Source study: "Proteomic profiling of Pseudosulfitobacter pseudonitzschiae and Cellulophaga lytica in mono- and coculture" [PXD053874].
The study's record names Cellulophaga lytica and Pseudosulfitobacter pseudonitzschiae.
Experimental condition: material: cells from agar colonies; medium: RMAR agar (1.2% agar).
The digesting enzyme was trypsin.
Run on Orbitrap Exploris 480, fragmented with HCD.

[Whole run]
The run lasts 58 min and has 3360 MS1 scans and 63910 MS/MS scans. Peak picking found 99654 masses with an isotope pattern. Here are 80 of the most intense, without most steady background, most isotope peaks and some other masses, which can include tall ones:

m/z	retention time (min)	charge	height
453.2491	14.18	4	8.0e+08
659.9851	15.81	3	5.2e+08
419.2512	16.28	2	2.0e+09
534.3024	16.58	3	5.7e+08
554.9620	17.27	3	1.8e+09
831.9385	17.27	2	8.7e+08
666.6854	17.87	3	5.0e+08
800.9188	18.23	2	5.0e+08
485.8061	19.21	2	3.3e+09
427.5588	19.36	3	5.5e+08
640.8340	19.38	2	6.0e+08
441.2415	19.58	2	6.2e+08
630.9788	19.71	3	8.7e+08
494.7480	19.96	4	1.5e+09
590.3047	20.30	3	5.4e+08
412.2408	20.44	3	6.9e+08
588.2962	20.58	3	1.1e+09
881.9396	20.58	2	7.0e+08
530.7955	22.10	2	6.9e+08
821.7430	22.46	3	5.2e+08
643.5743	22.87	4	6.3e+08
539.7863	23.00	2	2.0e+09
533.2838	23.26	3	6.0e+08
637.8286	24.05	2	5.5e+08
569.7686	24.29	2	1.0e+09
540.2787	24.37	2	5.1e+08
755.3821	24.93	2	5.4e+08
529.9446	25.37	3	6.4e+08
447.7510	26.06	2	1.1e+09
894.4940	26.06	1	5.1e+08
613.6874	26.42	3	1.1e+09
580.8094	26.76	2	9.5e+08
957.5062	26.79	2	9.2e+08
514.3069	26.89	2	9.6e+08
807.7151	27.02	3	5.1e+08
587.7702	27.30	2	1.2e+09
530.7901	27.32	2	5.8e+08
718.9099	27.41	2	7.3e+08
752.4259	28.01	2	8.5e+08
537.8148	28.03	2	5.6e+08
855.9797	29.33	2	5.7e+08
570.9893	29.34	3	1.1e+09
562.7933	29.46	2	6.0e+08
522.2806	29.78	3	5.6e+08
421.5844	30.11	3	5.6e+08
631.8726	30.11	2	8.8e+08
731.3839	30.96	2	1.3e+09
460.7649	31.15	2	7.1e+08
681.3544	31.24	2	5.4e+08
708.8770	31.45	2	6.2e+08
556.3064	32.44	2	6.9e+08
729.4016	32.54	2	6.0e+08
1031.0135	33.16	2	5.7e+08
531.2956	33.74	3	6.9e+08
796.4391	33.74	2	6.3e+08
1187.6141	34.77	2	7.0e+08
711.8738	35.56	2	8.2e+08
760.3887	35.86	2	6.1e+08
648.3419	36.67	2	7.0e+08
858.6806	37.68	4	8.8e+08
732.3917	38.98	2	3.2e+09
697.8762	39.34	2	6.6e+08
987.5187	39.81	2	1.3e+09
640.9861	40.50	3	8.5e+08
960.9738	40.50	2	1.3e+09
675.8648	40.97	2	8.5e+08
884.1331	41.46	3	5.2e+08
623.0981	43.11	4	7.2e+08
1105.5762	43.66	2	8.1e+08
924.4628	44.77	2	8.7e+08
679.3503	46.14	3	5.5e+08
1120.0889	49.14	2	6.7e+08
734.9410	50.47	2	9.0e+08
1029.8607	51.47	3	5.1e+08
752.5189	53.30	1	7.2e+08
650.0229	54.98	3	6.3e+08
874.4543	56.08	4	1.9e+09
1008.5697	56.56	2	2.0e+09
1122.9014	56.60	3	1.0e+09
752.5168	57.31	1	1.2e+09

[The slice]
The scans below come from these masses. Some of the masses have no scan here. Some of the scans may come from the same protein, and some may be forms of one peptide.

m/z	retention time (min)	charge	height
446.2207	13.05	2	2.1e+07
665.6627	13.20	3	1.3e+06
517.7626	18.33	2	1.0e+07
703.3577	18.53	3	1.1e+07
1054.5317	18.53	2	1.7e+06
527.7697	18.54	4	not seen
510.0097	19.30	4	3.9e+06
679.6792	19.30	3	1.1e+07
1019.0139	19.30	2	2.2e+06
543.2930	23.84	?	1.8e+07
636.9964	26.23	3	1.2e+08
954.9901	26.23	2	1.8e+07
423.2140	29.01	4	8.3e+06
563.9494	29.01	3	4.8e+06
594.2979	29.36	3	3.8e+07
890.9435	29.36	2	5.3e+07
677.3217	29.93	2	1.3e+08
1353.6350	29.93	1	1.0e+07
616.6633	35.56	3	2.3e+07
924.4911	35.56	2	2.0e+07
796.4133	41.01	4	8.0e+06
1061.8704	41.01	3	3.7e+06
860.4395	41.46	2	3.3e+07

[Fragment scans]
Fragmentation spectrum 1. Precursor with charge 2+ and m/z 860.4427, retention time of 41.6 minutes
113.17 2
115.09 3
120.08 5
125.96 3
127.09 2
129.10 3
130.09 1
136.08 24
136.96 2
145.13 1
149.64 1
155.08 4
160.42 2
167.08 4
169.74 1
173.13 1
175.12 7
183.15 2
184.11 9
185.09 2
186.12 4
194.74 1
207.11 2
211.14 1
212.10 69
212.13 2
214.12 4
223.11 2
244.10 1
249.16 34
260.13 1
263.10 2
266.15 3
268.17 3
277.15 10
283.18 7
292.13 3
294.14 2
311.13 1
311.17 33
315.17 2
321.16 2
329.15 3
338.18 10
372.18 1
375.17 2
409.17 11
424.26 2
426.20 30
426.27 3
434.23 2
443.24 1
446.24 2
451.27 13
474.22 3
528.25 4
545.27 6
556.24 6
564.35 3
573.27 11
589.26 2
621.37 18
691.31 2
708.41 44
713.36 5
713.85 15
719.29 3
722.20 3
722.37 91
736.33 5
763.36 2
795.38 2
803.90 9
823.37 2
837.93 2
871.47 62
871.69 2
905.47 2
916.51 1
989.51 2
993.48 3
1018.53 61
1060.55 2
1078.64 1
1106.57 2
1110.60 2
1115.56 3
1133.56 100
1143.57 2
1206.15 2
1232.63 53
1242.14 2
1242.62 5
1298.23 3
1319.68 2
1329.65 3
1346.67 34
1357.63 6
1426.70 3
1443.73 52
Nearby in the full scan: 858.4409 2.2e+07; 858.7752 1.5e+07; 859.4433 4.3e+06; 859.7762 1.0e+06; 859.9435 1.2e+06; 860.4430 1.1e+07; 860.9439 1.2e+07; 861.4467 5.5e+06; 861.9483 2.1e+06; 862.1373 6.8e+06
Candidate peptides: {"LYPNVDFYSGIIYR": 0.99}
Protein: Citrate synthase (Celly_2176, F0RF22)
Matched peaks:
| m/z | ion |
|---|---|
| 120.08 | F immonium |
| 136.08 | Y immonium |
| 175.12 | y1 |
| 184.11 | int PN-CO |
| 186.12 | int NV-CO |
| 212.10 | int PN |
| 214.12 | int NV |
| 249.16 | a2 |
| 263.10 | int DF |
| 277.15 | b2 |
| 311.17 | int PNV |
| 321.16 | y2-NH3 |
| 329.15 | int NVD |
| 338.18 | y2 |
| 375.17 | int YPN |
| 426.20 | int PNVD |
| 451.27 | y3 |
| 564.35 | y4 |
| 573.27 | int PNVDF |
| 621.37 | y5 |
| 708.41 | y6 |
| 713.36 | y12-H2O++ |
| 713.85 | y12-NH3++ |
| 722.37 | y12++ |
| 736.33 | int PNVDFY |
| 795.38 | y13-NH3++ |
| 803.90 | y13++ |
| 871.47 | y7 |
| 1018.53 | y8 |
| 1115.56 | y9-H2O |
| 1133.56 | y9 |
| 1232.63 | y10 |
| 1329.65 | y11-NH3 |
| 1346.67 | y11 |
| 1426.70 | y12-NH3 |
| 1443.73 | y12 |

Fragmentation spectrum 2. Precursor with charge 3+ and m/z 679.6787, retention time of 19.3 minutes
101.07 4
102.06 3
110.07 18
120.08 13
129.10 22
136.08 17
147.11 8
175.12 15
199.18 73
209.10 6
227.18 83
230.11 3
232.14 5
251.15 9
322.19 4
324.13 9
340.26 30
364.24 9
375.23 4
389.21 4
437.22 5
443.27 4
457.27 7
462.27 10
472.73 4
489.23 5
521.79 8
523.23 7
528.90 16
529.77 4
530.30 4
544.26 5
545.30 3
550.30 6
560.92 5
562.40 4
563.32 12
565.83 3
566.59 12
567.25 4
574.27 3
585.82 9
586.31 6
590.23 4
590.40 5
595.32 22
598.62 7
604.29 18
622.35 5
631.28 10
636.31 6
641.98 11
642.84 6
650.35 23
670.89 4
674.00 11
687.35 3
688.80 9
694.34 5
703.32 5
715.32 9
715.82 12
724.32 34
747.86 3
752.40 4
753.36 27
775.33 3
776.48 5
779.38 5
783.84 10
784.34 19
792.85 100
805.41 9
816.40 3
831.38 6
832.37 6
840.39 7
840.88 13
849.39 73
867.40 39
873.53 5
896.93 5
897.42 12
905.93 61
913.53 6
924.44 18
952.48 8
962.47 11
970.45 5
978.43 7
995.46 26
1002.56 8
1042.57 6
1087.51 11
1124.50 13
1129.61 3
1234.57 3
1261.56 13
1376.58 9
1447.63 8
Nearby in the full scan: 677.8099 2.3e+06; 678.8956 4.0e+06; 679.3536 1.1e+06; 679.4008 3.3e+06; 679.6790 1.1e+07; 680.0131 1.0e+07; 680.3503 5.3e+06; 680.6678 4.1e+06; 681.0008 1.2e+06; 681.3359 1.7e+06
Candidate peptides: {"LLILHADHEQNCSTSTVR": 0.90}
Protein: Citrate synthase (Celly_2176, F0RF22)
Matched peaks:
| m/z | ion |
|---|---|
| 101.07 | Q immonium |
| 102.06 | E immonium |
| 110.07 | H immonium |
| 175.12 | y1 |
| 199.18 | a2 |
| 209.10 | int HA |
| 227.18 | b2 |
| 251.15 | int LH |
| 322.19 | int LHA |
| 324.13 | int HAD |
| 340.26 | b3 |
| 364.24 | int ILH |
| 375.23 | y3 |
| 437.22 | int LHAD |
| 457.27 | b8++ |
| 462.27 | y4 |
| 489.23 | y9-H2O++ |
| 521.79 | b9++ |
| 562.40 | a5 |
| 563.32 | y5 |
| 566.59 | y15+++ |
| 585.82 | b10++ |
| 590.40 | b5 |
| 604.29 | y16+++ |
| 631.28 | y11++ |
| 641.98 | y17+++ |
| 642.84 | b11++ |
| 650.35 | y6 |
| 674.00 | p-NH3+++ |
| 688.80 | y12++ |
| 694.34 | b12++ |
| 724.32 | y13++ |
| 753.36 | y7 |
| 779.38 | b14-H2O++ |
| 783.84 | y14-H2O++ |
| 784.34 | y14-NH3++ |
| 792.85 | y14++ |
| 840.39 | y15-H2O++ |
| 840.88 | y15-NH3++ |
| 849.39 | y15++ |
| 867.40 | y8 |
| 897.42 | y16-NH3++ |
| 905.93 | y16++ |
| 913.53 | b8 |
| 962.47 | y17++ |
| 978.43 | y9-NH3 |
| 995.46 | y9 |
| 1042.57 | b9 |
| 1124.50 | y10 |
| 1261.56 | y11 |
| 1376.58 | y12 |
| 1447.63 | y13 |

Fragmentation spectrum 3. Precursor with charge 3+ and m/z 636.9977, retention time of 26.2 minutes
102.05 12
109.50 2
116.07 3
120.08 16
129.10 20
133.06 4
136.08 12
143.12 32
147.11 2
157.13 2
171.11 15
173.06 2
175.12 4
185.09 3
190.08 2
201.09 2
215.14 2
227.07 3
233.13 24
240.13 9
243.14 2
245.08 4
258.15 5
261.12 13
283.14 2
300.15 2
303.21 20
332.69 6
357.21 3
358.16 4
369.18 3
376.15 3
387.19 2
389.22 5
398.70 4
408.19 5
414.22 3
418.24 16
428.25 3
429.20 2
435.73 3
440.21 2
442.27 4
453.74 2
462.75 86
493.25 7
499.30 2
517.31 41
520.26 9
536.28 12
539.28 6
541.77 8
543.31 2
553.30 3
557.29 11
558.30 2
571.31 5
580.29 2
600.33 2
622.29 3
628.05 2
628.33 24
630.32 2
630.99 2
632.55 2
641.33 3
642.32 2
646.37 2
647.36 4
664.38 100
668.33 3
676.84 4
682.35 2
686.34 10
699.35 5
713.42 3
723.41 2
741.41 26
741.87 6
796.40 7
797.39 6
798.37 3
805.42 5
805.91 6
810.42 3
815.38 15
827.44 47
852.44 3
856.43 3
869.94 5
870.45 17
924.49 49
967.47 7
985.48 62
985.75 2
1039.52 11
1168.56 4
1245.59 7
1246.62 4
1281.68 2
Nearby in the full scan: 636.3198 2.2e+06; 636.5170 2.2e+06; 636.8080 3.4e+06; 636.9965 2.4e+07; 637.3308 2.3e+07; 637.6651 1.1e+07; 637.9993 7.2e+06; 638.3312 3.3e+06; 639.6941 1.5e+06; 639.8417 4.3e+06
Candidate peptides: {"GLEKEALEDPYFVDRK": 0.99}
Protein: Citrate synthase (Celly_2176, F0RF22)
Matched peaks:
| m/z | ion |
|---|---|
| 102.05 | E immonium |
| 120.08 | F immonium |
| 129.10 | y1-H2O |
| 136.08 | Y immonium |
| 143.12 | a2 |
| 147.11 | y1 |
| 171.11 | b2 |
| 201.09 | int EA |
| 215.14 | int LE-CO |
| 227.07 | int ED-H2O |
| 233.13 | int PY-CO |
| 240.13 | int EK-H2O |
| 243.14 | int LE |
| 245.08 | int ED |
| 258.15 | int EK |
| 261.12 | int PY |
| 300.15 | b3 |
| 303.21 | y2 |
| 332.69 | y5++ |
| 358.16 | int LED |
| 369.18 | int EKE-H2O |
| 376.15 | int DPY |
| 387.19 | int EKE |
| 408.19 | int PYF |
| 414.22 | y6++ |
| 418.24 | y3 |
| 428.25 | b4 |
| 429.20 | int ALED |
| 435.73 | b8++ |
| 442.27 | int KEAL |
| 453.74 | y7-H2O++ |
| 462.75 | y7++ |
| 493.25 | b9++ |
| 499.30 | y4-H2O |
| 517.31 | y4 |
| 520.26 | y8++ |
| 539.28 | b5-H2O |
| 541.77 | b10++ |
| 557.29 | b5 |
| 580.29 | y14+++ |
| 622.29 | int PYFVD |
| 628.33 | b6 |
| 630.99 | p-H2O+++ |
| 641.33 | y10++ |
| 646.37 | y5-H2O |
| 647.36 | y5-NH3 |
| 664.38 | y5 |
| 668.33 | y11-NH3++ |
| 676.84 | y11++ |
| 713.42 | a7 |
| 723.41 | b7-H2O |
| 741.41 | b7 |
| 796.40 | y13-H2O++ |
| 805.42 | y13++ |
| 805.91 | y13++ M+1 |
| 810.42 | y6-NH3 |
| 827.44 | y6 |
| 852.44 | b8-H2O |
| 869.94 | y14++ |
| 870.45 | b8 |
| 924.49 | y7 |
| 967.47 | b9-H2O |
| 985.48 | b9 |
| 1039.52 | y8 |
| 1168.56 | y9 |
| 1245.59 | b11 |

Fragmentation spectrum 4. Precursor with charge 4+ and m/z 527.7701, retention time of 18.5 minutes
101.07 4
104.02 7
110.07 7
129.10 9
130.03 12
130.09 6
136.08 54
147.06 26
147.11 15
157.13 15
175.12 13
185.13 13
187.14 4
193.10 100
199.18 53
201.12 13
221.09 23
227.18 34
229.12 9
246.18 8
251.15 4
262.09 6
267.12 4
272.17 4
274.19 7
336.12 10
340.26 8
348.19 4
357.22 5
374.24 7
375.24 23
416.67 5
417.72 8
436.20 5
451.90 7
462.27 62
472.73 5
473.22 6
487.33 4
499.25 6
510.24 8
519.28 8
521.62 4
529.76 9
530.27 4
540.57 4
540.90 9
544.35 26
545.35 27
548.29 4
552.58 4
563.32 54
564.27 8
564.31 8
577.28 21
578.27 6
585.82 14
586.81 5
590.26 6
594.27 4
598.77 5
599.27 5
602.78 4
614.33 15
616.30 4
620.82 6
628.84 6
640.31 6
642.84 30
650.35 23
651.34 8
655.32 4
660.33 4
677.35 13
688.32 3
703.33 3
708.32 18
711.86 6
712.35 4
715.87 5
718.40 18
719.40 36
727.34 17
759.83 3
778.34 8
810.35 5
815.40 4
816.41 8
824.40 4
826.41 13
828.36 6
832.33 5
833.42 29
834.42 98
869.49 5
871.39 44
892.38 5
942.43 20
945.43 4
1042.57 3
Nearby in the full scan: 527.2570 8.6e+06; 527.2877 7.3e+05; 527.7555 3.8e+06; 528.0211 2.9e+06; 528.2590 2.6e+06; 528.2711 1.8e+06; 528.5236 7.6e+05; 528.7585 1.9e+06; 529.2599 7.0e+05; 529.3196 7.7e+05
Compared with scan 2, the neutral mass is about 71.04 Da heavier. Shared peaks include that scan's b9, b10++, b11++, y1, y3, y4, y5 and y6. Shifted by that mass, divided by the ion's charge: scan 2's y7 to 824.40, y13++ to 759.83, y14++ to 828.36.
Candidate peptides: {"LLILHADHEQNC[+71.0371]STSTVR": 0.90}
Protein: Citrate synthase (Celly_2176, F0RF22)
Matched peaks:
| m/z | ion |
|---|---|
| 101.07 | Q immonium |
| 110.07 | H immonium |
| 175.12 | y1 |
| 199.18 | a2 |
| 227.18 | b2 |
| 274.19 | y2 |
| 340.26 | b3 |
| 348.19 | b9+++ |
| 375.24 | y3 |
| 462.27 | y4 |
| 552.58 | y14+++ |
| 563.32 | y5 |
| 585.82 | b10++ |
| 642.84 | b11++ |
| 650.35 | y6 |
| 759.83 | y13++ |
| 824.40 | y7 |
| 828.36 | y14++ |
| 1042.57 | b9 |

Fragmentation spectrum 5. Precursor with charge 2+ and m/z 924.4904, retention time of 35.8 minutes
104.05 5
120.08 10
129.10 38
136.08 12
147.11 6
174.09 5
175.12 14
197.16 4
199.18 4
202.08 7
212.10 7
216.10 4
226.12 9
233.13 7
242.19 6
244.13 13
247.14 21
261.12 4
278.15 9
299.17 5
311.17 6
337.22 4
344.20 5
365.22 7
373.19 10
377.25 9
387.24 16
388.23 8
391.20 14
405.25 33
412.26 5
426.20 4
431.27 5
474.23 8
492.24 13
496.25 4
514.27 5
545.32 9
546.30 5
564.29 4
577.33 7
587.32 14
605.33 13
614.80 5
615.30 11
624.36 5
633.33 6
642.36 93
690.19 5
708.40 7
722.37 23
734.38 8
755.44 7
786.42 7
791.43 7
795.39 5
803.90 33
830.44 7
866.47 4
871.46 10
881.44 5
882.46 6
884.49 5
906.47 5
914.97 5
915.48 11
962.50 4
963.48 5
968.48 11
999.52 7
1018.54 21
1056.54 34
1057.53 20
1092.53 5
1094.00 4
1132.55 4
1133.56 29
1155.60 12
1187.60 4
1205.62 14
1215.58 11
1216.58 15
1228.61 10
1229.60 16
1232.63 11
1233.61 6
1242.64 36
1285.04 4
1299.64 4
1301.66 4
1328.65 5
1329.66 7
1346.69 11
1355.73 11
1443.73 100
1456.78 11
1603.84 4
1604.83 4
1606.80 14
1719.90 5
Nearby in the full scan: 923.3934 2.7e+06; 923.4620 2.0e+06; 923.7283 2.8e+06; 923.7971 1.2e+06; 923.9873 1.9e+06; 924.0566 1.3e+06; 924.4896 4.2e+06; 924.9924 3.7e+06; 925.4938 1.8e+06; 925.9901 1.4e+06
Against scan 1, the neutral mass is about 128.10 Da heavier. Shared peaks include that scan's y7, y8, y9, y10, y11, y12, y12++ and y13++. Moved by the same mass: scan 1's b2 to 405.25 (b3 here).
Candidate peptides: {"KLYPNVDFYSGIIYR": 0.99}
Protein: Citrate synthase (Celly_2176, F0RF22)
Matched peaks:
| m/z | ion |
|---|---|
| 120.08 | F immonium |
| 136.08 | Y immonium |
| 175.12 | y1 |
| 242.19 | b2 |
| 311.17 | int PNV |
| 377.25 | a3 |
| 387.24 | b3-H2O |
| 388.23 | b3-NH3 |
| 405.25 | b3 |
| 426.20 | int PNVD |
| 474.23 | int YPNV |
| 708.40 | y6 |
| 722.37 | y12++ |
| 795.39 | y13-NH3++ |
| 803.90 | y13++ |
| 830.44 | b7 |
| 871.46 | y7 |
| 915.48 | p-H2O++ |
| 1018.54 | y8 |
| 1133.56 | y9 |
| 1232.63 | y10 |
| 1328.65 | y11-H2O |
| 1329.66 | y11-NH3 |
| 1346.69 | y11 |
| 1443.73 | y12 |
| 1606.80 | y13 |
| 1719.90 | y14 |
Probable co-eluting peptide: DKFTISVGDELPPGIMK (2+, m/z 923.99): y1 147.11, b2 244.13, y2 278.15, b3 391.20, b4 492.24, b5 605.33, y6 642.36, y7 755.44, b7 791.43, y8 884.49, b9 963.48, y9 999.52, y10 1056.54, y11 1155.60, y12 1242.64, y13 1355.73, y14 1456.78, y15 1603.84

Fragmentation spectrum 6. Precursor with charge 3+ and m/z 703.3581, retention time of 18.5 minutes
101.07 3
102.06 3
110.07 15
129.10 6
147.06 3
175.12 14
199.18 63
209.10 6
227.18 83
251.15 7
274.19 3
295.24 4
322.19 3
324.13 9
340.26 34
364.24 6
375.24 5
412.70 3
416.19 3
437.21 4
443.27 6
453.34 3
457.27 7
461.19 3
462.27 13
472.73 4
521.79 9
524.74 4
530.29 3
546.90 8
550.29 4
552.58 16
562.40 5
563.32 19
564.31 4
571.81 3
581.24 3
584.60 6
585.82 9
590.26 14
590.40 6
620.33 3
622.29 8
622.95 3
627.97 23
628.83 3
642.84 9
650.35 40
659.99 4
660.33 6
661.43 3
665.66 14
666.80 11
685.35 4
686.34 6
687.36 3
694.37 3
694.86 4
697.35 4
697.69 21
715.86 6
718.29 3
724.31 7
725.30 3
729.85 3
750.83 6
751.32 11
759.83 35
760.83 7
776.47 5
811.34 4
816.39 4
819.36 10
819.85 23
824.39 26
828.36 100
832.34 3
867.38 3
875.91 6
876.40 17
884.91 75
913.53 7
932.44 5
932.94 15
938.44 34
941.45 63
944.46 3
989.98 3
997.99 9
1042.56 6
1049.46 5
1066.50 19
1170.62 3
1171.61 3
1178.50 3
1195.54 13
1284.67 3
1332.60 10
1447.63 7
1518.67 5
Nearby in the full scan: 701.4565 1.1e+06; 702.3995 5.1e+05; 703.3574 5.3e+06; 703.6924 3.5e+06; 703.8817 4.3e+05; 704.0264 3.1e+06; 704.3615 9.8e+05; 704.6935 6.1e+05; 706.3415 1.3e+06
The same neutral mass as scan 4, in a different charge state and at about the same time. Shared peaks include that scan's y2, y3, y4, y5, y6, y7, y13++ and y14++.
Candidate peptides: {"LLILHADHEQNC[+71.0371]STSTVR": 0.90}
Protein: Citrate synthase (Celly_2176, F0RF22)
Matched peaks:
| m/z | ion |
|---|---|
| 101.07 | Q immonium |
| 102.06 | E immonium |
| 110.07 | H immonium |
| 175.12 | y1 |
| 199.18 | a2 |
| 209.10 | int HA |
| 227.18 | b2 |
| 251.15 | int LH |
| 274.19 | y2 |
| 322.19 | int LHA |
| 324.13 | int HAD |
| 340.26 | b3 |
| 364.24 | int ILH |
| 375.24 | y3 |
| 412.70 | y7++ |
| 437.21 | int LHAD |
| 453.34 | b4 |
| 457.27 | b8++ |
| 461.19 | int HADH |
| 462.27 | y4 |
| 521.79 | b9++ |
| 524.74 | y9-H2O++ |
| 563.32 | y5 |
| 585.82 | b10++ |
| 590.40 | b5 |
| 627.97 | y16+++ |
| 642.84 | b11++ |
| 650.35 | y6 |
| 661.43 | b6 |
| 665.66 | y17+++ |
| 666.80 | y11++ |
| 697.35 | p-H2O+++ |
| 697.69 | p-NH3+++ |
| 724.31 | y12++ |
| 729.85 | b12++ |
| 750.83 | y13-H2O++ |
| 751.32 | y13-NH3++ |
| 759.83 | y13++ |
| 776.47 | b7 |
| 819.36 | y14-H2O++ |
| 819.85 | y14-NH3++ |
| 824.39 | y7 |
| 828.36 | y14++ |
| 875.91 | y15-H2O++ |
| 876.40 | y15-NH3++ |
| 884.91 | y15++ |
| 913.53 | b8 |
| 932.44 | y16-H2O++ |
| 932.94 | y16-NH3++ |
| 938.44 | y8 |
| 941.45 | y16++ |
| 997.99 | y17++ |
| 1042.56 | b9 |
| 1049.46 | y9-NH3 |
| 1066.50 | y9 |
| 1170.62 | b10 |
| 1171.61 | b10 M+1 |
| 1178.50 | y10-NH3 |
| 1195.54 | y10 |
| 1284.67 | b11 |
| 1332.60 | y11 |
| 1447.63 | y12 |
| 1518.67 | y13 |

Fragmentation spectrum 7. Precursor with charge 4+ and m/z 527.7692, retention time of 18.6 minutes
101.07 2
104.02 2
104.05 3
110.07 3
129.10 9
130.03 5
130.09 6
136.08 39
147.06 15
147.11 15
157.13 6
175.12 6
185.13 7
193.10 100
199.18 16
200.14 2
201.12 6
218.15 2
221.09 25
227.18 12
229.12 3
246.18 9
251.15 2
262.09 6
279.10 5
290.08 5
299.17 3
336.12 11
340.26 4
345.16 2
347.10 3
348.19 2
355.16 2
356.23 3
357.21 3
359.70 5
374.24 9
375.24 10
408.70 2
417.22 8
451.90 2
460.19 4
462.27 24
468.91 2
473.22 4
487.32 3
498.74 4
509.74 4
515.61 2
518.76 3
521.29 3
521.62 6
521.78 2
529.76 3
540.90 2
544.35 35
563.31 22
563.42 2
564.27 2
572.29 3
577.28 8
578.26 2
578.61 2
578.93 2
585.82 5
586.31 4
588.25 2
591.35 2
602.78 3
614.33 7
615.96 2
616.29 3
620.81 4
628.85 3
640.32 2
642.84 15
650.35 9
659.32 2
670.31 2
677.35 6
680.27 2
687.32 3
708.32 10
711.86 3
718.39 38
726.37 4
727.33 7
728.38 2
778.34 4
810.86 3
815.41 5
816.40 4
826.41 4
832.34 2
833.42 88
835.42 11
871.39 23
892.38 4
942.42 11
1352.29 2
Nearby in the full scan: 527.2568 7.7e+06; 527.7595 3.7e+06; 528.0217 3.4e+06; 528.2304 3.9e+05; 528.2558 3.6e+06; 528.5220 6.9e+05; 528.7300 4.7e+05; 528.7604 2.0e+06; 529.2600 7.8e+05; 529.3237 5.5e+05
The same precursor as scan 4 and at about the same time. Recurring here: scan 4's b9+++, b10++, b11++, y1, y3, y4, y5 and y6.
Candidate peptides: {"LLILHADHEQNC[+71.0371]STSTVR": 0.90}
Protein: Citrate synthase (Celly_2176, F0RF22)
Matched peaks:
| m/z | ion |
|---|---|
| 101.07 | Q immonium |
| 110.07 | H immonium |
| 175.12 | y1 |
| 199.18 | a2 |
| 227.18 | b2 |
| 340.26 | b3 |
| 348.19 | b9+++ |
| 375.24 | y3 |
| 462.27 | y4 |
| 521.78 | b9++ |
| 563.31 | y5 |
| 578.61 | b15+++ |
| 585.82 | b10++ |
| 642.84 | b11++ |
| 650.35 | y6 |

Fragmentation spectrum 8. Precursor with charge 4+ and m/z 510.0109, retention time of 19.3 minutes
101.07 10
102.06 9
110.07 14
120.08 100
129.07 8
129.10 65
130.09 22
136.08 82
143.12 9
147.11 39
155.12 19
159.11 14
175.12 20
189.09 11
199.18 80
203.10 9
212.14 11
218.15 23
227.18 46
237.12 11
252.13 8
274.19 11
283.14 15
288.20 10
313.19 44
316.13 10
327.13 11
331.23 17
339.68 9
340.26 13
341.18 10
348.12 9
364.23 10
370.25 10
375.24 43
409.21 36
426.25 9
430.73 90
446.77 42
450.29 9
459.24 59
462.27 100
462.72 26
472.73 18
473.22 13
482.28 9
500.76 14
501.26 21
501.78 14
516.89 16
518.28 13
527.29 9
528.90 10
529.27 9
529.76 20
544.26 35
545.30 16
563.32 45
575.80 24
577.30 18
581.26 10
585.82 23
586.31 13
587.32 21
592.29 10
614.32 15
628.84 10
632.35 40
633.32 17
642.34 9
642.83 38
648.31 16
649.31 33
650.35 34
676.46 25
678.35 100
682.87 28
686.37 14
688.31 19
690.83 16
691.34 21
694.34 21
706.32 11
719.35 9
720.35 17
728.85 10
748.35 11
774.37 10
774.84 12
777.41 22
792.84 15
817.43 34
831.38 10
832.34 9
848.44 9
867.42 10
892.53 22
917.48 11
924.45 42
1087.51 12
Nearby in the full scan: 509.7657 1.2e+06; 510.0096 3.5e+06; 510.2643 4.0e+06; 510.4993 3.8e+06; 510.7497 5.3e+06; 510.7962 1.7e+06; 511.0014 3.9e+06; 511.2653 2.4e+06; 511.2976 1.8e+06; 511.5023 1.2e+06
The same neutral mass as scan 2, at another charge and at about the same time. Shared peaks include that scan's b11++, b12++, y1, y3, y4, y5, y6 and y14++.
Candidate peptides: {"LLILHADHEQNCSTSTVR": 0.90}
Protein: Citrate synthase (Celly_2176, F0RF22)
Matched peaks:
| m/z | ion |
|---|---|
| 101.07 | Q immonium |
| 102.06 | E immonium |
| 110.07 | H immonium |
| 175.12 | y1 |
| 199.18 | a2 |
| 227.18 | b2 |
| 274.19 | y2 |
| 340.26 | b3 |
| 364.23 | int ILH |
| 375.24 | y3 |
| 462.27 | y4 |
| 528.90 | y14+++ |
| 545.30 | y5-H2O |
| 563.32 | y5 |
| 577.30 | b10-NH3++ |
| 585.82 | b10++ |
| 633.32 | y6-NH3 |
| 642.83 | b11++ |
| 650.35 | y6 |
| 694.34 | b12++ |
| 728.85 | b13-H2O++ |
| 792.84 | y14++ |

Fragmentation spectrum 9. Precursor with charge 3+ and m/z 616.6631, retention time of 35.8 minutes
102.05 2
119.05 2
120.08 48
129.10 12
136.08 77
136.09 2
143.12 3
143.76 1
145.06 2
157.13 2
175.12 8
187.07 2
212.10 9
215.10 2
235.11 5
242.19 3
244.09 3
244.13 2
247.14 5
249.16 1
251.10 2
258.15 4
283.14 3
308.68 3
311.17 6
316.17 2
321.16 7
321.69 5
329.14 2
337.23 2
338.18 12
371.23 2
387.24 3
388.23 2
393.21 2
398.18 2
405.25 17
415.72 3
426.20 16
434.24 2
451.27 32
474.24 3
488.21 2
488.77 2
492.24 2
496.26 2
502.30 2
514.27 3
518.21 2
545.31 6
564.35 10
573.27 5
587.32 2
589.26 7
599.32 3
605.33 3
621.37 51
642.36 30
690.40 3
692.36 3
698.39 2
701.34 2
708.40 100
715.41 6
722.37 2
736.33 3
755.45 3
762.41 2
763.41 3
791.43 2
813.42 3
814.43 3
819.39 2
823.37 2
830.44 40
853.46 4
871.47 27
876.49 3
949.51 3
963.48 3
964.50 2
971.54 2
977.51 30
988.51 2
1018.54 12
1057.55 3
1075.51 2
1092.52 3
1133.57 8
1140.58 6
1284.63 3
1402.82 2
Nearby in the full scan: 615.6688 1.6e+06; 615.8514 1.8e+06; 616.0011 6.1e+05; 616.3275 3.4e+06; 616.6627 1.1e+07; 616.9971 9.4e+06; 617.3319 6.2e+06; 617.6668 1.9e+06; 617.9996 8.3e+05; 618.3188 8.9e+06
Same neutral mass as scan 5, in a different charge state and at about the same time. Recurring here: scan 5's b3, b7, y1, y6, y7, y8, y9 and y12++.
Candidate peptides: {"KLYPNVDFYSGIIYR": 0.99}
Protein: Citrate synthase (Celly_2176, F0RF22)
Matched peaks:
| m/z | ion |
|---|---|
| 120.08 | F immonium |
| 136.08 | Y immonium |
| 145.06 | int SG |
| 175.12 | y1 |
| 212.10 | int PN |
| 215.10 | int VD |
| 242.19 | b2 |
| 251.10 | int YS |
| 258.15 | int SGI |
| 308.68 | b5++ |
| 311.17 | int PNV |
| 321.16 | y2-NH3 |
| 338.18 | y2 |
| 387.24 | b3-H2O |
| 388.23 | b3-NH3 |
| 405.25 | b3 |
| 415.72 | b7++ |
| 426.20 | int PNVD |
| 434.24 | y3-NH3 |
| 451.27 | y3 |
| 474.24 | int YPNV |
| 502.30 | b4 |
| 564.35 | y4 |
| 573.27 | int PNVDF |
| 599.32 | b5-NH3 |
| 621.37 | y5 |
| 690.40 | y6-H2O |
| 698.39 | b6-NH3 |
| 708.40 | y6 |
| 715.41 | b6 |
| 722.37 | y12++ |
| 736.33 | int PNVDFY |
| 813.42 | b7-NH3 |
| 830.44 | b7 |
| 853.46 | y7-H2O |
| 871.47 | y7 |
| 977.51 | b8 |
| 1018.54 | y8 |
| 1133.57 | y9 |
| 1140.58 | b9 |
| 1284.63 | b11 |
Probable co-eluting peptide: DKFTISVGDELPPGIMK (3+, m/z 616.33): b4 492.24, b5 605.33, y6 642.36, b6 692.36, y7 755.45, b7 791.43, b9 963.48, b10 1092.52

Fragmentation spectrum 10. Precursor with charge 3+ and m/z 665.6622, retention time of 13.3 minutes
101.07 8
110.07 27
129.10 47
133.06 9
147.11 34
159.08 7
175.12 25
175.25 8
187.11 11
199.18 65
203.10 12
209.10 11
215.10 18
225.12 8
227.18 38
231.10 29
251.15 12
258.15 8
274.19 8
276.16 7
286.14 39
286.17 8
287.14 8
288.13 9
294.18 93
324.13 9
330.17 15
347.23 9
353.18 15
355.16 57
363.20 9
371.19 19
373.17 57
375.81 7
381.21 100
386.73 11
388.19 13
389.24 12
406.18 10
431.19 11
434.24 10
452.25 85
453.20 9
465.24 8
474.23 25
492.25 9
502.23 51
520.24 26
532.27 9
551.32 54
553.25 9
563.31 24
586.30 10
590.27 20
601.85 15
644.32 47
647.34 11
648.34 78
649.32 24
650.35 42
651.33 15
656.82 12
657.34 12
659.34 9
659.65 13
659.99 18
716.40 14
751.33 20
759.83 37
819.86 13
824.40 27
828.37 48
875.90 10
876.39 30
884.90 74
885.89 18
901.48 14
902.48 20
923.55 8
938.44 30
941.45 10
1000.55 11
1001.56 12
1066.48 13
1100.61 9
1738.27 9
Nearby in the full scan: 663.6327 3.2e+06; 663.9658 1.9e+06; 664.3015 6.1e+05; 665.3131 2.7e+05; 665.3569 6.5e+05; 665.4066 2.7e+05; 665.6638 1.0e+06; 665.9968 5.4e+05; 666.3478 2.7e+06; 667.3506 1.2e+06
Against scan 7, the neutral mass is about 113.08 Da lighter. Shared peaks include that scan's b2, y1, y5 and y6. Moved by the same mass, divided by the ion's charge: scan 7's b9++ to 465.24 (b8++ here), b11++ to 586.30 (b10++ here).
Candidate peptides: {"LILHADHEQNC[+71.0371]STSTVR": 0.90}
Protein: Citrate synthase (Celly_2176, F0RF22)
Matched peaks:
| m/z | ion |
|---|---|
| 101.07 | Q immonium |
| 110.07 | H immonium |
| 175.12 | y1 |
| 199.18 | a2 |
| 227.18 | b2 |
| 274.19 | y2 |
| 324.13 | int HAD |
| 465.24 | b8++ |
| 563.31 | y5 |
| 586.30 | b10++ |
| 650.35 | y6 |
| 659.99 | p-NH3+++ |
| 751.33 | y13-NH3++ |
| 759.83 | y13++ |
| 819.86 | y14-NH3++ |
| 824.40 | y7 |
| 828.37 | y14++ |
| 875.90 | y15-H2O++ |
| 876.39 | y15-NH3++ |
| 884.90 | y15++ |
| 938.44 | y8 |
| 941.45 | y16++ |
| 1066.48 | y9 |

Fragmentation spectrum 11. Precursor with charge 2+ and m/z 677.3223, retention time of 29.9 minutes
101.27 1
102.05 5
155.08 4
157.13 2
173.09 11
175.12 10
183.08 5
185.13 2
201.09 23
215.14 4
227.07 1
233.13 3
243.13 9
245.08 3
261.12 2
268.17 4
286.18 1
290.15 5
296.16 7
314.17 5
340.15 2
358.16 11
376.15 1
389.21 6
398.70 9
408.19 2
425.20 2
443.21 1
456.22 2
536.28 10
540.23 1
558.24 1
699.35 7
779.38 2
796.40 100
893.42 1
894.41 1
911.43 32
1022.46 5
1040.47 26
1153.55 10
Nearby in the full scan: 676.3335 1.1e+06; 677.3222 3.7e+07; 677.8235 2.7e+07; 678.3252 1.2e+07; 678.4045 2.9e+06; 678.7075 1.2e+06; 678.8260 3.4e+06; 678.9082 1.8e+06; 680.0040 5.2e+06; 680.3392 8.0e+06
Candidate peptides: {"EALEDPYFVDR": 0.99}
Protein: Citrate synthase (Celly_2176, F0RF22)
Matched peaks:
| m/z | ion |
|---|---|
| 102.05 | a1 |
| 157.13 | int AL-CO |
| 173.09 | a2 |
| 175.12 | y1 |
| 183.08 | b2-H2O |
| 185.13 | int AL |
| 201.09 | b2 |
| 215.14 | int LE-CO |
| 227.07 | int ED-H2O |
| 233.13 | int PY-CO |
| 243.13 | int LE |
| 245.08 | int ED |
| 261.12 | int PY |
| 286.18 | a3 |
| 290.15 | y2 |
| 296.16 | b3-H2O |
| 314.17 | b3 |
| 340.15 | int LED-H2O |
| 358.16 | int LED |
| 376.15 | int DPY |
| 389.21 | y3 |
| 398.70 | y6++ |
| 408.19 | int PYF |
| 425.20 | b4-H2O |
| 443.21 | b4 |
| 456.22 | y7++ |
| 536.28 | y4 |
| 540.23 | b5-H2O |
| 558.24 | b5 |
| 699.35 | y5 |
| 779.38 | y6-NH3 |
| 796.40 | y6 |
| 893.42 | y7-H2O |
| 894.41 | y7-NH3 |
| 911.43 | y7 |
| 1022.46 | y8-H2O |
| 1040.47 | y8 |
| 1153.55 | y9 |

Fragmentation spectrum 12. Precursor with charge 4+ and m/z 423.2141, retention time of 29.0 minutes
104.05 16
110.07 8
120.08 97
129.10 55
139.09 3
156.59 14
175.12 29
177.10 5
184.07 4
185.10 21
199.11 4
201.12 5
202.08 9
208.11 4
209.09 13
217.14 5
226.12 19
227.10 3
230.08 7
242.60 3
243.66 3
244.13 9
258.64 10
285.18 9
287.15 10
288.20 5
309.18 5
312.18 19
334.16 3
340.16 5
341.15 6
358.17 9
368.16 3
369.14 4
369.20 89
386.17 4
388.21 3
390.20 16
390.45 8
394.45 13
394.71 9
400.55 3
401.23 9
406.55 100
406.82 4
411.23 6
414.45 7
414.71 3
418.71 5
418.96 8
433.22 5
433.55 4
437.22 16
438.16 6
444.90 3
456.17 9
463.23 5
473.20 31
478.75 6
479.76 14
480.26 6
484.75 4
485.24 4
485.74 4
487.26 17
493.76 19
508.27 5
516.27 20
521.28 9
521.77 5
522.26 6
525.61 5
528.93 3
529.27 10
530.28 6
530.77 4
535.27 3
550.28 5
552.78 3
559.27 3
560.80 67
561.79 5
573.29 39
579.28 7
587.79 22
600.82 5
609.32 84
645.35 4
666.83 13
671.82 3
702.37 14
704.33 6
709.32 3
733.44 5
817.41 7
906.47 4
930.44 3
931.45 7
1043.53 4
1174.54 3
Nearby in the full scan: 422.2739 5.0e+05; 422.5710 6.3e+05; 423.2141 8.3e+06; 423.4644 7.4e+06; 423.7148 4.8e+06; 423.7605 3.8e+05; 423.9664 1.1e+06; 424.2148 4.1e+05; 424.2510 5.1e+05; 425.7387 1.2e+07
Candidate peptides: {"DKNDPFRLMGFGHR": 0.99}
Protein: Citrate synthase (Celly_2176, F0RF22)
Matched peaks:
| m/z | ion |
|---|---|
| 104.05 | M immonium |
| 110.07 | H immonium |
| 120.08 | F immonium |
| 156.59 | y2++ |
| 175.12 | y1 |
| 185.10 | y3++ |
| 202.08 | int ND-CO |
| 226.12 | b2-H2O |
| 227.10 | b2-NH3 |
| 230.08 | int ND |
| 244.13 | b2 |
| 258.64 | y4++ |
| 287.15 | y5++ |
| 312.18 | y2 |
| 340.16 | b3-H2O |
| 341.15 | b3-NH3 |
| 358.17 | b3 |
| 369.20 | y3 |
| 394.45 | y13++++ |
| 394.71 | y13++++ M+1 |
| 401.23 | int PFR |
| 406.55 | y10+++ |
| 418.71 | p-H2O++++ |
| 418.96 | p-NH3++++ |
| 437.22 | b7++ |
| 444.90 | y11+++ |
| 456.17 | b4-NH3 |
| 473.20 | b4 |
| 478.75 | y8-NH3++ |
| 484.75 | b8-H2O++ |
| 485.24 | b8-NH3++ |
| 485.74 | b8-NH3++ M+1 |
| 487.26 | y8++ |
| 493.76 | b8++ |
| 516.27 | y4 |
| 525.61 | y13+++ |
| 550.28 | b9-H2O++ |
| 559.27 | b9++ |
| 560.80 | y9++ |
| 573.29 | y5 |
| 579.28 | b10-NH3++ |
| 587.79 | b10++ |
| 600.82 | y10-NH3++ |
| 609.32 | y10++ |
| 666.83 | y11++ |
| 704.33 | y6 |
| 817.41 | y7 |

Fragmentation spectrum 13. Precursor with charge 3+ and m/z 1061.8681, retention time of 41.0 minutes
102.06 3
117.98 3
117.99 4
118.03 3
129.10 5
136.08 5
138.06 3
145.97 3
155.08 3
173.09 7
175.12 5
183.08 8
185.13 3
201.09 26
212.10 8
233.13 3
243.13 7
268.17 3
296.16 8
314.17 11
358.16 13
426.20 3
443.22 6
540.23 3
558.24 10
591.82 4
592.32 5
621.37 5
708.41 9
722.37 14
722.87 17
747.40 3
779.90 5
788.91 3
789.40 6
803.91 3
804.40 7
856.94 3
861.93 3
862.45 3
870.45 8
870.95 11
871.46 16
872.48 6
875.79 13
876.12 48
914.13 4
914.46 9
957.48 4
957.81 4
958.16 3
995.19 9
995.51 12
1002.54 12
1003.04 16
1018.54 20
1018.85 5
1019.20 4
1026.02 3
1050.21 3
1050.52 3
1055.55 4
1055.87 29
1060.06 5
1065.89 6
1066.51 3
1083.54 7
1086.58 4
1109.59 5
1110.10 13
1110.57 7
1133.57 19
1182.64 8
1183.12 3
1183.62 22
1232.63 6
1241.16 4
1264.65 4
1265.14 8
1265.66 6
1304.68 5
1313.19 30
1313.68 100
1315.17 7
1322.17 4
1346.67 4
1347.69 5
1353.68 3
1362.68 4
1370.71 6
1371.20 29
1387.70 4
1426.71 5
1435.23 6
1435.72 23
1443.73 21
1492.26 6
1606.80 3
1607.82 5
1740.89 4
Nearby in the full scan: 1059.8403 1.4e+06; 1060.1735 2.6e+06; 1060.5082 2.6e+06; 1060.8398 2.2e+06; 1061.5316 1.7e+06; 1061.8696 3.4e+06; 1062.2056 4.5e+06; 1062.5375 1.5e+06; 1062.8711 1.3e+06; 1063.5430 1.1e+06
Candidate peptides: {"EALEDPYFVDRKLYPNVDFYSGIIYR picked at isotope +1": 0.99}
Protein: Citrate synthase (Celly_2176, F0RF22)
Matched peaks:
| m/z | ion |
|---|---|
| 102.06 | a1 |
| 136.08 | Y immonium |
| 173.09 | a2 |
| 175.12 | y1 |
| 183.08 | b2-H2O |
| 201.09 | b2 |
| 296.16 | b3-H2O |
| 314.17 | b3 |
| 358.16 | int LED |
| 426.20 | int PNVD |
| 443.22 | b4 |
| 540.23 | b5-H2O |
| 558.24 | b5 |
| 621.37 | y5 |
| 708.41 | y6 |
| 722.37 | y12++ |
| 722.87 | y12++ M+1 |
| 779.90 | b13-H2O++ |
| 788.91 | b13++ |
| 803.91 | y13++ |
| 804.40 | y13++ M+1 |
| 861.93 | b14-NH3++ |
| 870.45 | b14++ |
| 870.95 | b14++ M+1 |
| 871.46 | y7 |
| 1002.54 | y16++ |
| 1003.04 | y16++ M+1 |
| 1018.54 | y8 |
| 1055.87 | p-NH3+++ |
| 1060.06 | y17++ |
| 1109.59 | y18++ |
| 1110.10 | y18++ M+1 |
| 1133.57 | y9 |
| 1183.12 | y19++ |
| 1183.62 | y19++ M+1 |
| 1232.63 | y10 |
| 1264.65 | y20++ |
| 1304.68 | y21-NH3++ |
| 1313.19 | y21++ |
| 1313.68 | y21++ M+1 |
| 1346.67 | y11 |
| 1370.71 | y22++ |
| 1371.20 | y22++ M+1 |
| 1426.71 | y12-NH3 |
| 1435.23 | y23++ |
| 1435.72 | y23++ M+1 |
| 1443.73 | y12 |
| 1606.80 | y13 |

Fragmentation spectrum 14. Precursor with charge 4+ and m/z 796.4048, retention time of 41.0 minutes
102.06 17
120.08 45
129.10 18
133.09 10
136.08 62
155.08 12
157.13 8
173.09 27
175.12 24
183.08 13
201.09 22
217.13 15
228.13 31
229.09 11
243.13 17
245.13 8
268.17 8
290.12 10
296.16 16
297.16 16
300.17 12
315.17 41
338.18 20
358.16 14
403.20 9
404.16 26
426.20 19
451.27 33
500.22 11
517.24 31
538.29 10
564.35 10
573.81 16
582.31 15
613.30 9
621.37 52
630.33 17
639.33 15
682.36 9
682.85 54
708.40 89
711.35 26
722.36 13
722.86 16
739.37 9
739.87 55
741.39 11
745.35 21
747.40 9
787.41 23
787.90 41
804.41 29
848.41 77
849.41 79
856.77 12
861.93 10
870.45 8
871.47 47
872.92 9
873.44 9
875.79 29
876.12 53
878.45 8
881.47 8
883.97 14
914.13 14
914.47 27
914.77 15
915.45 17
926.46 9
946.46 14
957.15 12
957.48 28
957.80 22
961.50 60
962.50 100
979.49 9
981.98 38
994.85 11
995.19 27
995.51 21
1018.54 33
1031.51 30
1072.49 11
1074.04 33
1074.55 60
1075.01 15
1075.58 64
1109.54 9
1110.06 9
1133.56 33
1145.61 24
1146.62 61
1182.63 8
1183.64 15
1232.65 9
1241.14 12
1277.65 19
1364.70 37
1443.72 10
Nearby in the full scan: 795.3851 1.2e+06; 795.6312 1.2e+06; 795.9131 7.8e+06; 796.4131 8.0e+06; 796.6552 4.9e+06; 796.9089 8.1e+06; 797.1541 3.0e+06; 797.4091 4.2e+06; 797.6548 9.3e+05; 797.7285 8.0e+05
Against scan 9, the neutral mass is about 1334.62 Da heavier. Shared peaks include that scan's y3, y4, y5, y6, y7, y8, y9 and y12++.
Candidate peptides: {"EALEDPYFVDRKLYPNVDFYSGIIYR": 0.99}
Protein: Citrate synthase (Celly_2176, F0RF22)
Matched peaks:
| m/z | ion |
|---|---|
| 102.06 | a1 |
| 120.08 | F immonium |
| 136.08 | Y immonium |
| 173.09 | a2 |
| 175.12 | y1 |
| 183.08 | b2-H2O |
| 201.09 | b2 |
| 296.16 | b3-H2O |
| 338.18 | y2 |
| 358.16 | int LED |
| 426.20 | int PNVD |
| 451.27 | y3 |
| 564.35 | y4 |
| 621.37 | y5 |
| 708.40 | y6 |
| 722.36 | y12++ |
| 722.86 | y12++ M+1 |
| 861.93 | b14-NH3++ |
| 871.47 | y7 |
| 875.79 | y21+++ |
| 876.12 | y21+++ M+1 |
| 914.13 | y22+++ |
| 914.47 | y22+++ M+1 |
| 957.15 | y23+++ |
| 957.48 | y23+++ M+1 |
| 994.85 | y24+++ |
| 995.19 | y24+++ M+1 |
| 1018.54 | y8 |
| 1074.04 | b18-H2O++ |
| 1133.56 | y9 |
| 1443.72 | y12 |

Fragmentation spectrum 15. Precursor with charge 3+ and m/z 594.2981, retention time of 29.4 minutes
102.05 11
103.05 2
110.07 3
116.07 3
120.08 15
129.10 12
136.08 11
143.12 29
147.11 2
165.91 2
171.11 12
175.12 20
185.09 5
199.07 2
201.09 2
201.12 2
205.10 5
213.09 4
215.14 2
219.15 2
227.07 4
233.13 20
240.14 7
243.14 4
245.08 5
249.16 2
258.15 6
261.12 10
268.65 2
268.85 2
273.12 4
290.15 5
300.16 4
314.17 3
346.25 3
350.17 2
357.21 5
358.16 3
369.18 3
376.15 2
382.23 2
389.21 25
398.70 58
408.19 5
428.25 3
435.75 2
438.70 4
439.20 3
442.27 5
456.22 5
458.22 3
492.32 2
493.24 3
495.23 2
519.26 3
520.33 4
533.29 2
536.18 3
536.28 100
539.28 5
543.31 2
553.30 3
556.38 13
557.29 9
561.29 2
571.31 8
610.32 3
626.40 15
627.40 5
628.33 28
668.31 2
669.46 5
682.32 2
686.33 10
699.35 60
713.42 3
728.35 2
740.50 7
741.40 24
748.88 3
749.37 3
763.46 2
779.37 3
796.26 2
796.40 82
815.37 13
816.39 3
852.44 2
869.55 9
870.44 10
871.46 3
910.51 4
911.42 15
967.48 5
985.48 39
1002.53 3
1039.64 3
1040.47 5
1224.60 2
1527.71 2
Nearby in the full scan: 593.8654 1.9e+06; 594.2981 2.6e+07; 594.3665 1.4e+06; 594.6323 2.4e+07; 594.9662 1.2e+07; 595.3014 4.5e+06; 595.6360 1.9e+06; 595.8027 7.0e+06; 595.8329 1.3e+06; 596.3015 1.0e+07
Compared with scan 3, the neutral mass is about 128.10 Da lighter. The peaks in common include that scan's b2, b3, b4, b5, b6, b9 and b9++. Moved by the same mass, divided by the ion's charge: that scan's y2 to 175.12 (y1 here), y3 to 290.15 (y2 here), y4 to 389.21 (y3 here), y5 to 536.28 (y4 here), y5++ to 268.65 (y4++ here).
Candidate peptides: {"GLEKEALEDPYFVDR": 0.99}
Protein: Citrate synthase (Celly_2176, F0RF22)
Matched peaks:
| m/z | ion |
|---|---|
| 102.05 | E immonium |
| 120.08 | F immonium |
| 136.08 | Y immonium |
| 143.12 | a2 |
| 171.11 | b2 |
| 175.12 | y1 |
| 185.09 | int DP-CO |
| 201.09 | int EA |
| 213.09 | int DP |
| 215.14 | int LE-CO |
| 227.07 | int ED-H2O |
| 233.13 | int PY-CO |
| 240.14 | int EK-H2O |
| 243.14 | int LE |
| 245.08 | int ED |
| 258.15 | int EK |
| 261.12 | int PY |
| 268.65 | y4++ |
| 273.12 | y2-NH3 |
| 290.15 | y2 |
| 300.16 | b3 |
| 350.17 | y5++ |
| 376.15 | int DPY |
| 389.21 | y3 |
| 398.70 | y6++ |
| 408.19 | int PYF |
| 428.25 | b4 |
| 442.27 | int KEAL |
| 456.22 | y7++ |
| 458.22 | int EKEA |
| 493.24 | b9++ |
| 519.26 | y4-NH3 |
| 536.28 | y4 |
| 539.28 | b5-H2O |
| 557.29 | b5 |
| 610.32 | b6-H2O |
| 628.33 | b6 |
| 668.31 | y11-H2O++ |
| 682.32 | y5-NH3 |
| 699.35 | y5 |
| 779.37 | y6-NH3 |
| 796.40 | y6 |
| 852.44 | b8-H2O |
| 911.42 | y7 |
| 967.48 | b9-H2O |
| 985.48 | b9 |
| 1040.47 | y8 |
| 1224.60 | y10 |

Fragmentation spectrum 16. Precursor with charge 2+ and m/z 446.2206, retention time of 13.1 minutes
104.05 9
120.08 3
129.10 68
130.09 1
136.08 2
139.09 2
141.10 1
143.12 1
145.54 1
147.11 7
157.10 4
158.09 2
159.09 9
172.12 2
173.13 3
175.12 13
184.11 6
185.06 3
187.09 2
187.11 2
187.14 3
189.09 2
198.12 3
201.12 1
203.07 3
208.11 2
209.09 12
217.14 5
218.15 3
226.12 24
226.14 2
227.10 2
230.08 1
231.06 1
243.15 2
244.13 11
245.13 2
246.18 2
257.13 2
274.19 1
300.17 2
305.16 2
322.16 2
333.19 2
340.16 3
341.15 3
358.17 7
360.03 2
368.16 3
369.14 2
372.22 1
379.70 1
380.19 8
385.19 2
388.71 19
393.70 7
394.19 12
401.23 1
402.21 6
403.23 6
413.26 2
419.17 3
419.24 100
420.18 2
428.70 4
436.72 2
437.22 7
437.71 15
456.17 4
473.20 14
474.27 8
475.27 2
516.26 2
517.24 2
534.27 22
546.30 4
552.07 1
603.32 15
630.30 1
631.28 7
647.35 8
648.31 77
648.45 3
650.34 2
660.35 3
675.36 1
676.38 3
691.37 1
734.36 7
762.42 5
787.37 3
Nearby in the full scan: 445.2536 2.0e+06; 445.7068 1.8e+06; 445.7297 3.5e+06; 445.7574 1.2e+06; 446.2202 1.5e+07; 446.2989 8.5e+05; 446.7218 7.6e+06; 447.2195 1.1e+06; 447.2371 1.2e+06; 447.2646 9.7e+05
Against scan 12, the neutral mass is about 798.40 Da lighter. Shared peaks include scan 12's b2, b3, b4 and y1.
Candidate peptides: {"DKNDPFR": 0.99}
Protein: Citrate synthase (Celly_2176, F0RF22)
Matched peaks:
| m/z | ion |
|---|---|
| 120.08 | F immonium |
| 158.09 | y1-NH3 |
| 175.12 | y1 |
| 226.12 | b2-H2O |
| 227.10 | b2-NH3 |
| 230.08 | int ND |
| 243.15 | int KN |
| 244.13 | b2 |
| 245.13 | int PF |
| 305.16 | y2-NH3 |
| 340.16 | b3-H2O |
| 341.15 | b3-NH3 |
| 358.17 | b3 |
| 380.19 | y6-NH3++ |
| 388.71 | y6++ |
| 402.21 | y3-NH3 |
| 419.24 | y3 |
| 437.22 | p-H2O++ |
| 437.71 | p-NH3++ |
| 456.17 | b4-NH3 |
| 473.20 | b4 |
| 516.26 | y4-H2O |
| 517.24 | y4-NH3 |
| 534.27 | y4 |
| 630.30 | y5-H2O |
| 631.28 | y5-NH3 |
| 648.31 | y5 |

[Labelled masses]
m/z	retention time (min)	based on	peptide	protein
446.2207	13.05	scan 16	DKNDPFR	Citrate synthase (F0RF22)
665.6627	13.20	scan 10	LILHADHEQNC[+71.0371]STSTVR	Citrate synthase (F0RF22)
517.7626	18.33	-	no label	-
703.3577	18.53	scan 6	LLILHADHEQNC[+71.0371]STSTVR	Citrate synthase (F0RF22)
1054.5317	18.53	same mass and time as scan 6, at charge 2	LLILHADHEQNC[+71.0371]STSTVR	Citrate synthase (F0RF22)
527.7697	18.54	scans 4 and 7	LLILHADHEQNC[+71.0371]STSTVR	Citrate synthase (F0RF22)
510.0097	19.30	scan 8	LLILHADHEQNCSTSTVR	Citrate synthase (F0RF22)
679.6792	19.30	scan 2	LLILHADHEQNCSTSTVR	Citrate synthase (F0RF22)
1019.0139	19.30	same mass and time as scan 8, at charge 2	LLILHADHEQNCSTSTVR	Citrate synthase (F0RF22)
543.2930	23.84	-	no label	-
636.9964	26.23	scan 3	GLEKEALEDPYFVDRK	Citrate synthase (F0RF22)
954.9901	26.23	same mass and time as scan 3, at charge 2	GLEKEALEDPYFVDRK	Citrate synthase (F0RF22)
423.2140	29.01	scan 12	DKNDPFRLMGFGHR	Citrate synthase (F0RF22)
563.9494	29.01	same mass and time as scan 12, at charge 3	DKNDPFRLMGFGHR	Citrate synthase (F0RF22)
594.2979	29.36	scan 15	GLEKEALEDPYFVDR	Citrate synthase (F0RF22)
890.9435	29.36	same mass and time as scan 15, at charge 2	GLEKEALEDPYFVDR	Citrate synthase (F0RF22)
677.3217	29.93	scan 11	EALEDPYFVDR	Citrate synthase (F0RF22)
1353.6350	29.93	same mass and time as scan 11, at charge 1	EALEDPYFVDR	Citrate synthase (F0RF22)
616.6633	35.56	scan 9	KLYPNVDFYSGIIYR	Citrate synthase (F0RF22)
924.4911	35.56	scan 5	KLYPNVDFYSGIIYR	Citrate synthase (F0RF22)
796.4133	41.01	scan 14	EALEDPYFVDRKLYPNVDFYSGIIYR	Citrate synthase (F0RF22)
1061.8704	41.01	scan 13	EALEDPYFVDRKLYPNVDFYSGIIYR picked at isotope +1	Citrate synthase (F0RF22)
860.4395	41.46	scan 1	LYPNVDFYSGIIYR	Citrate synthase (F0RF22)

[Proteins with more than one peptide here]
- Scans 1, 2, 3, 4, 5, 6, 7, 8, 9, 10, 11, 12, 13, 14, 15 and 16: 10 peptides of Citrate synthase (Celly_2176, F0RF22). These scans cover residues 222-239, 294-307 and 342-371 of its 427 residues.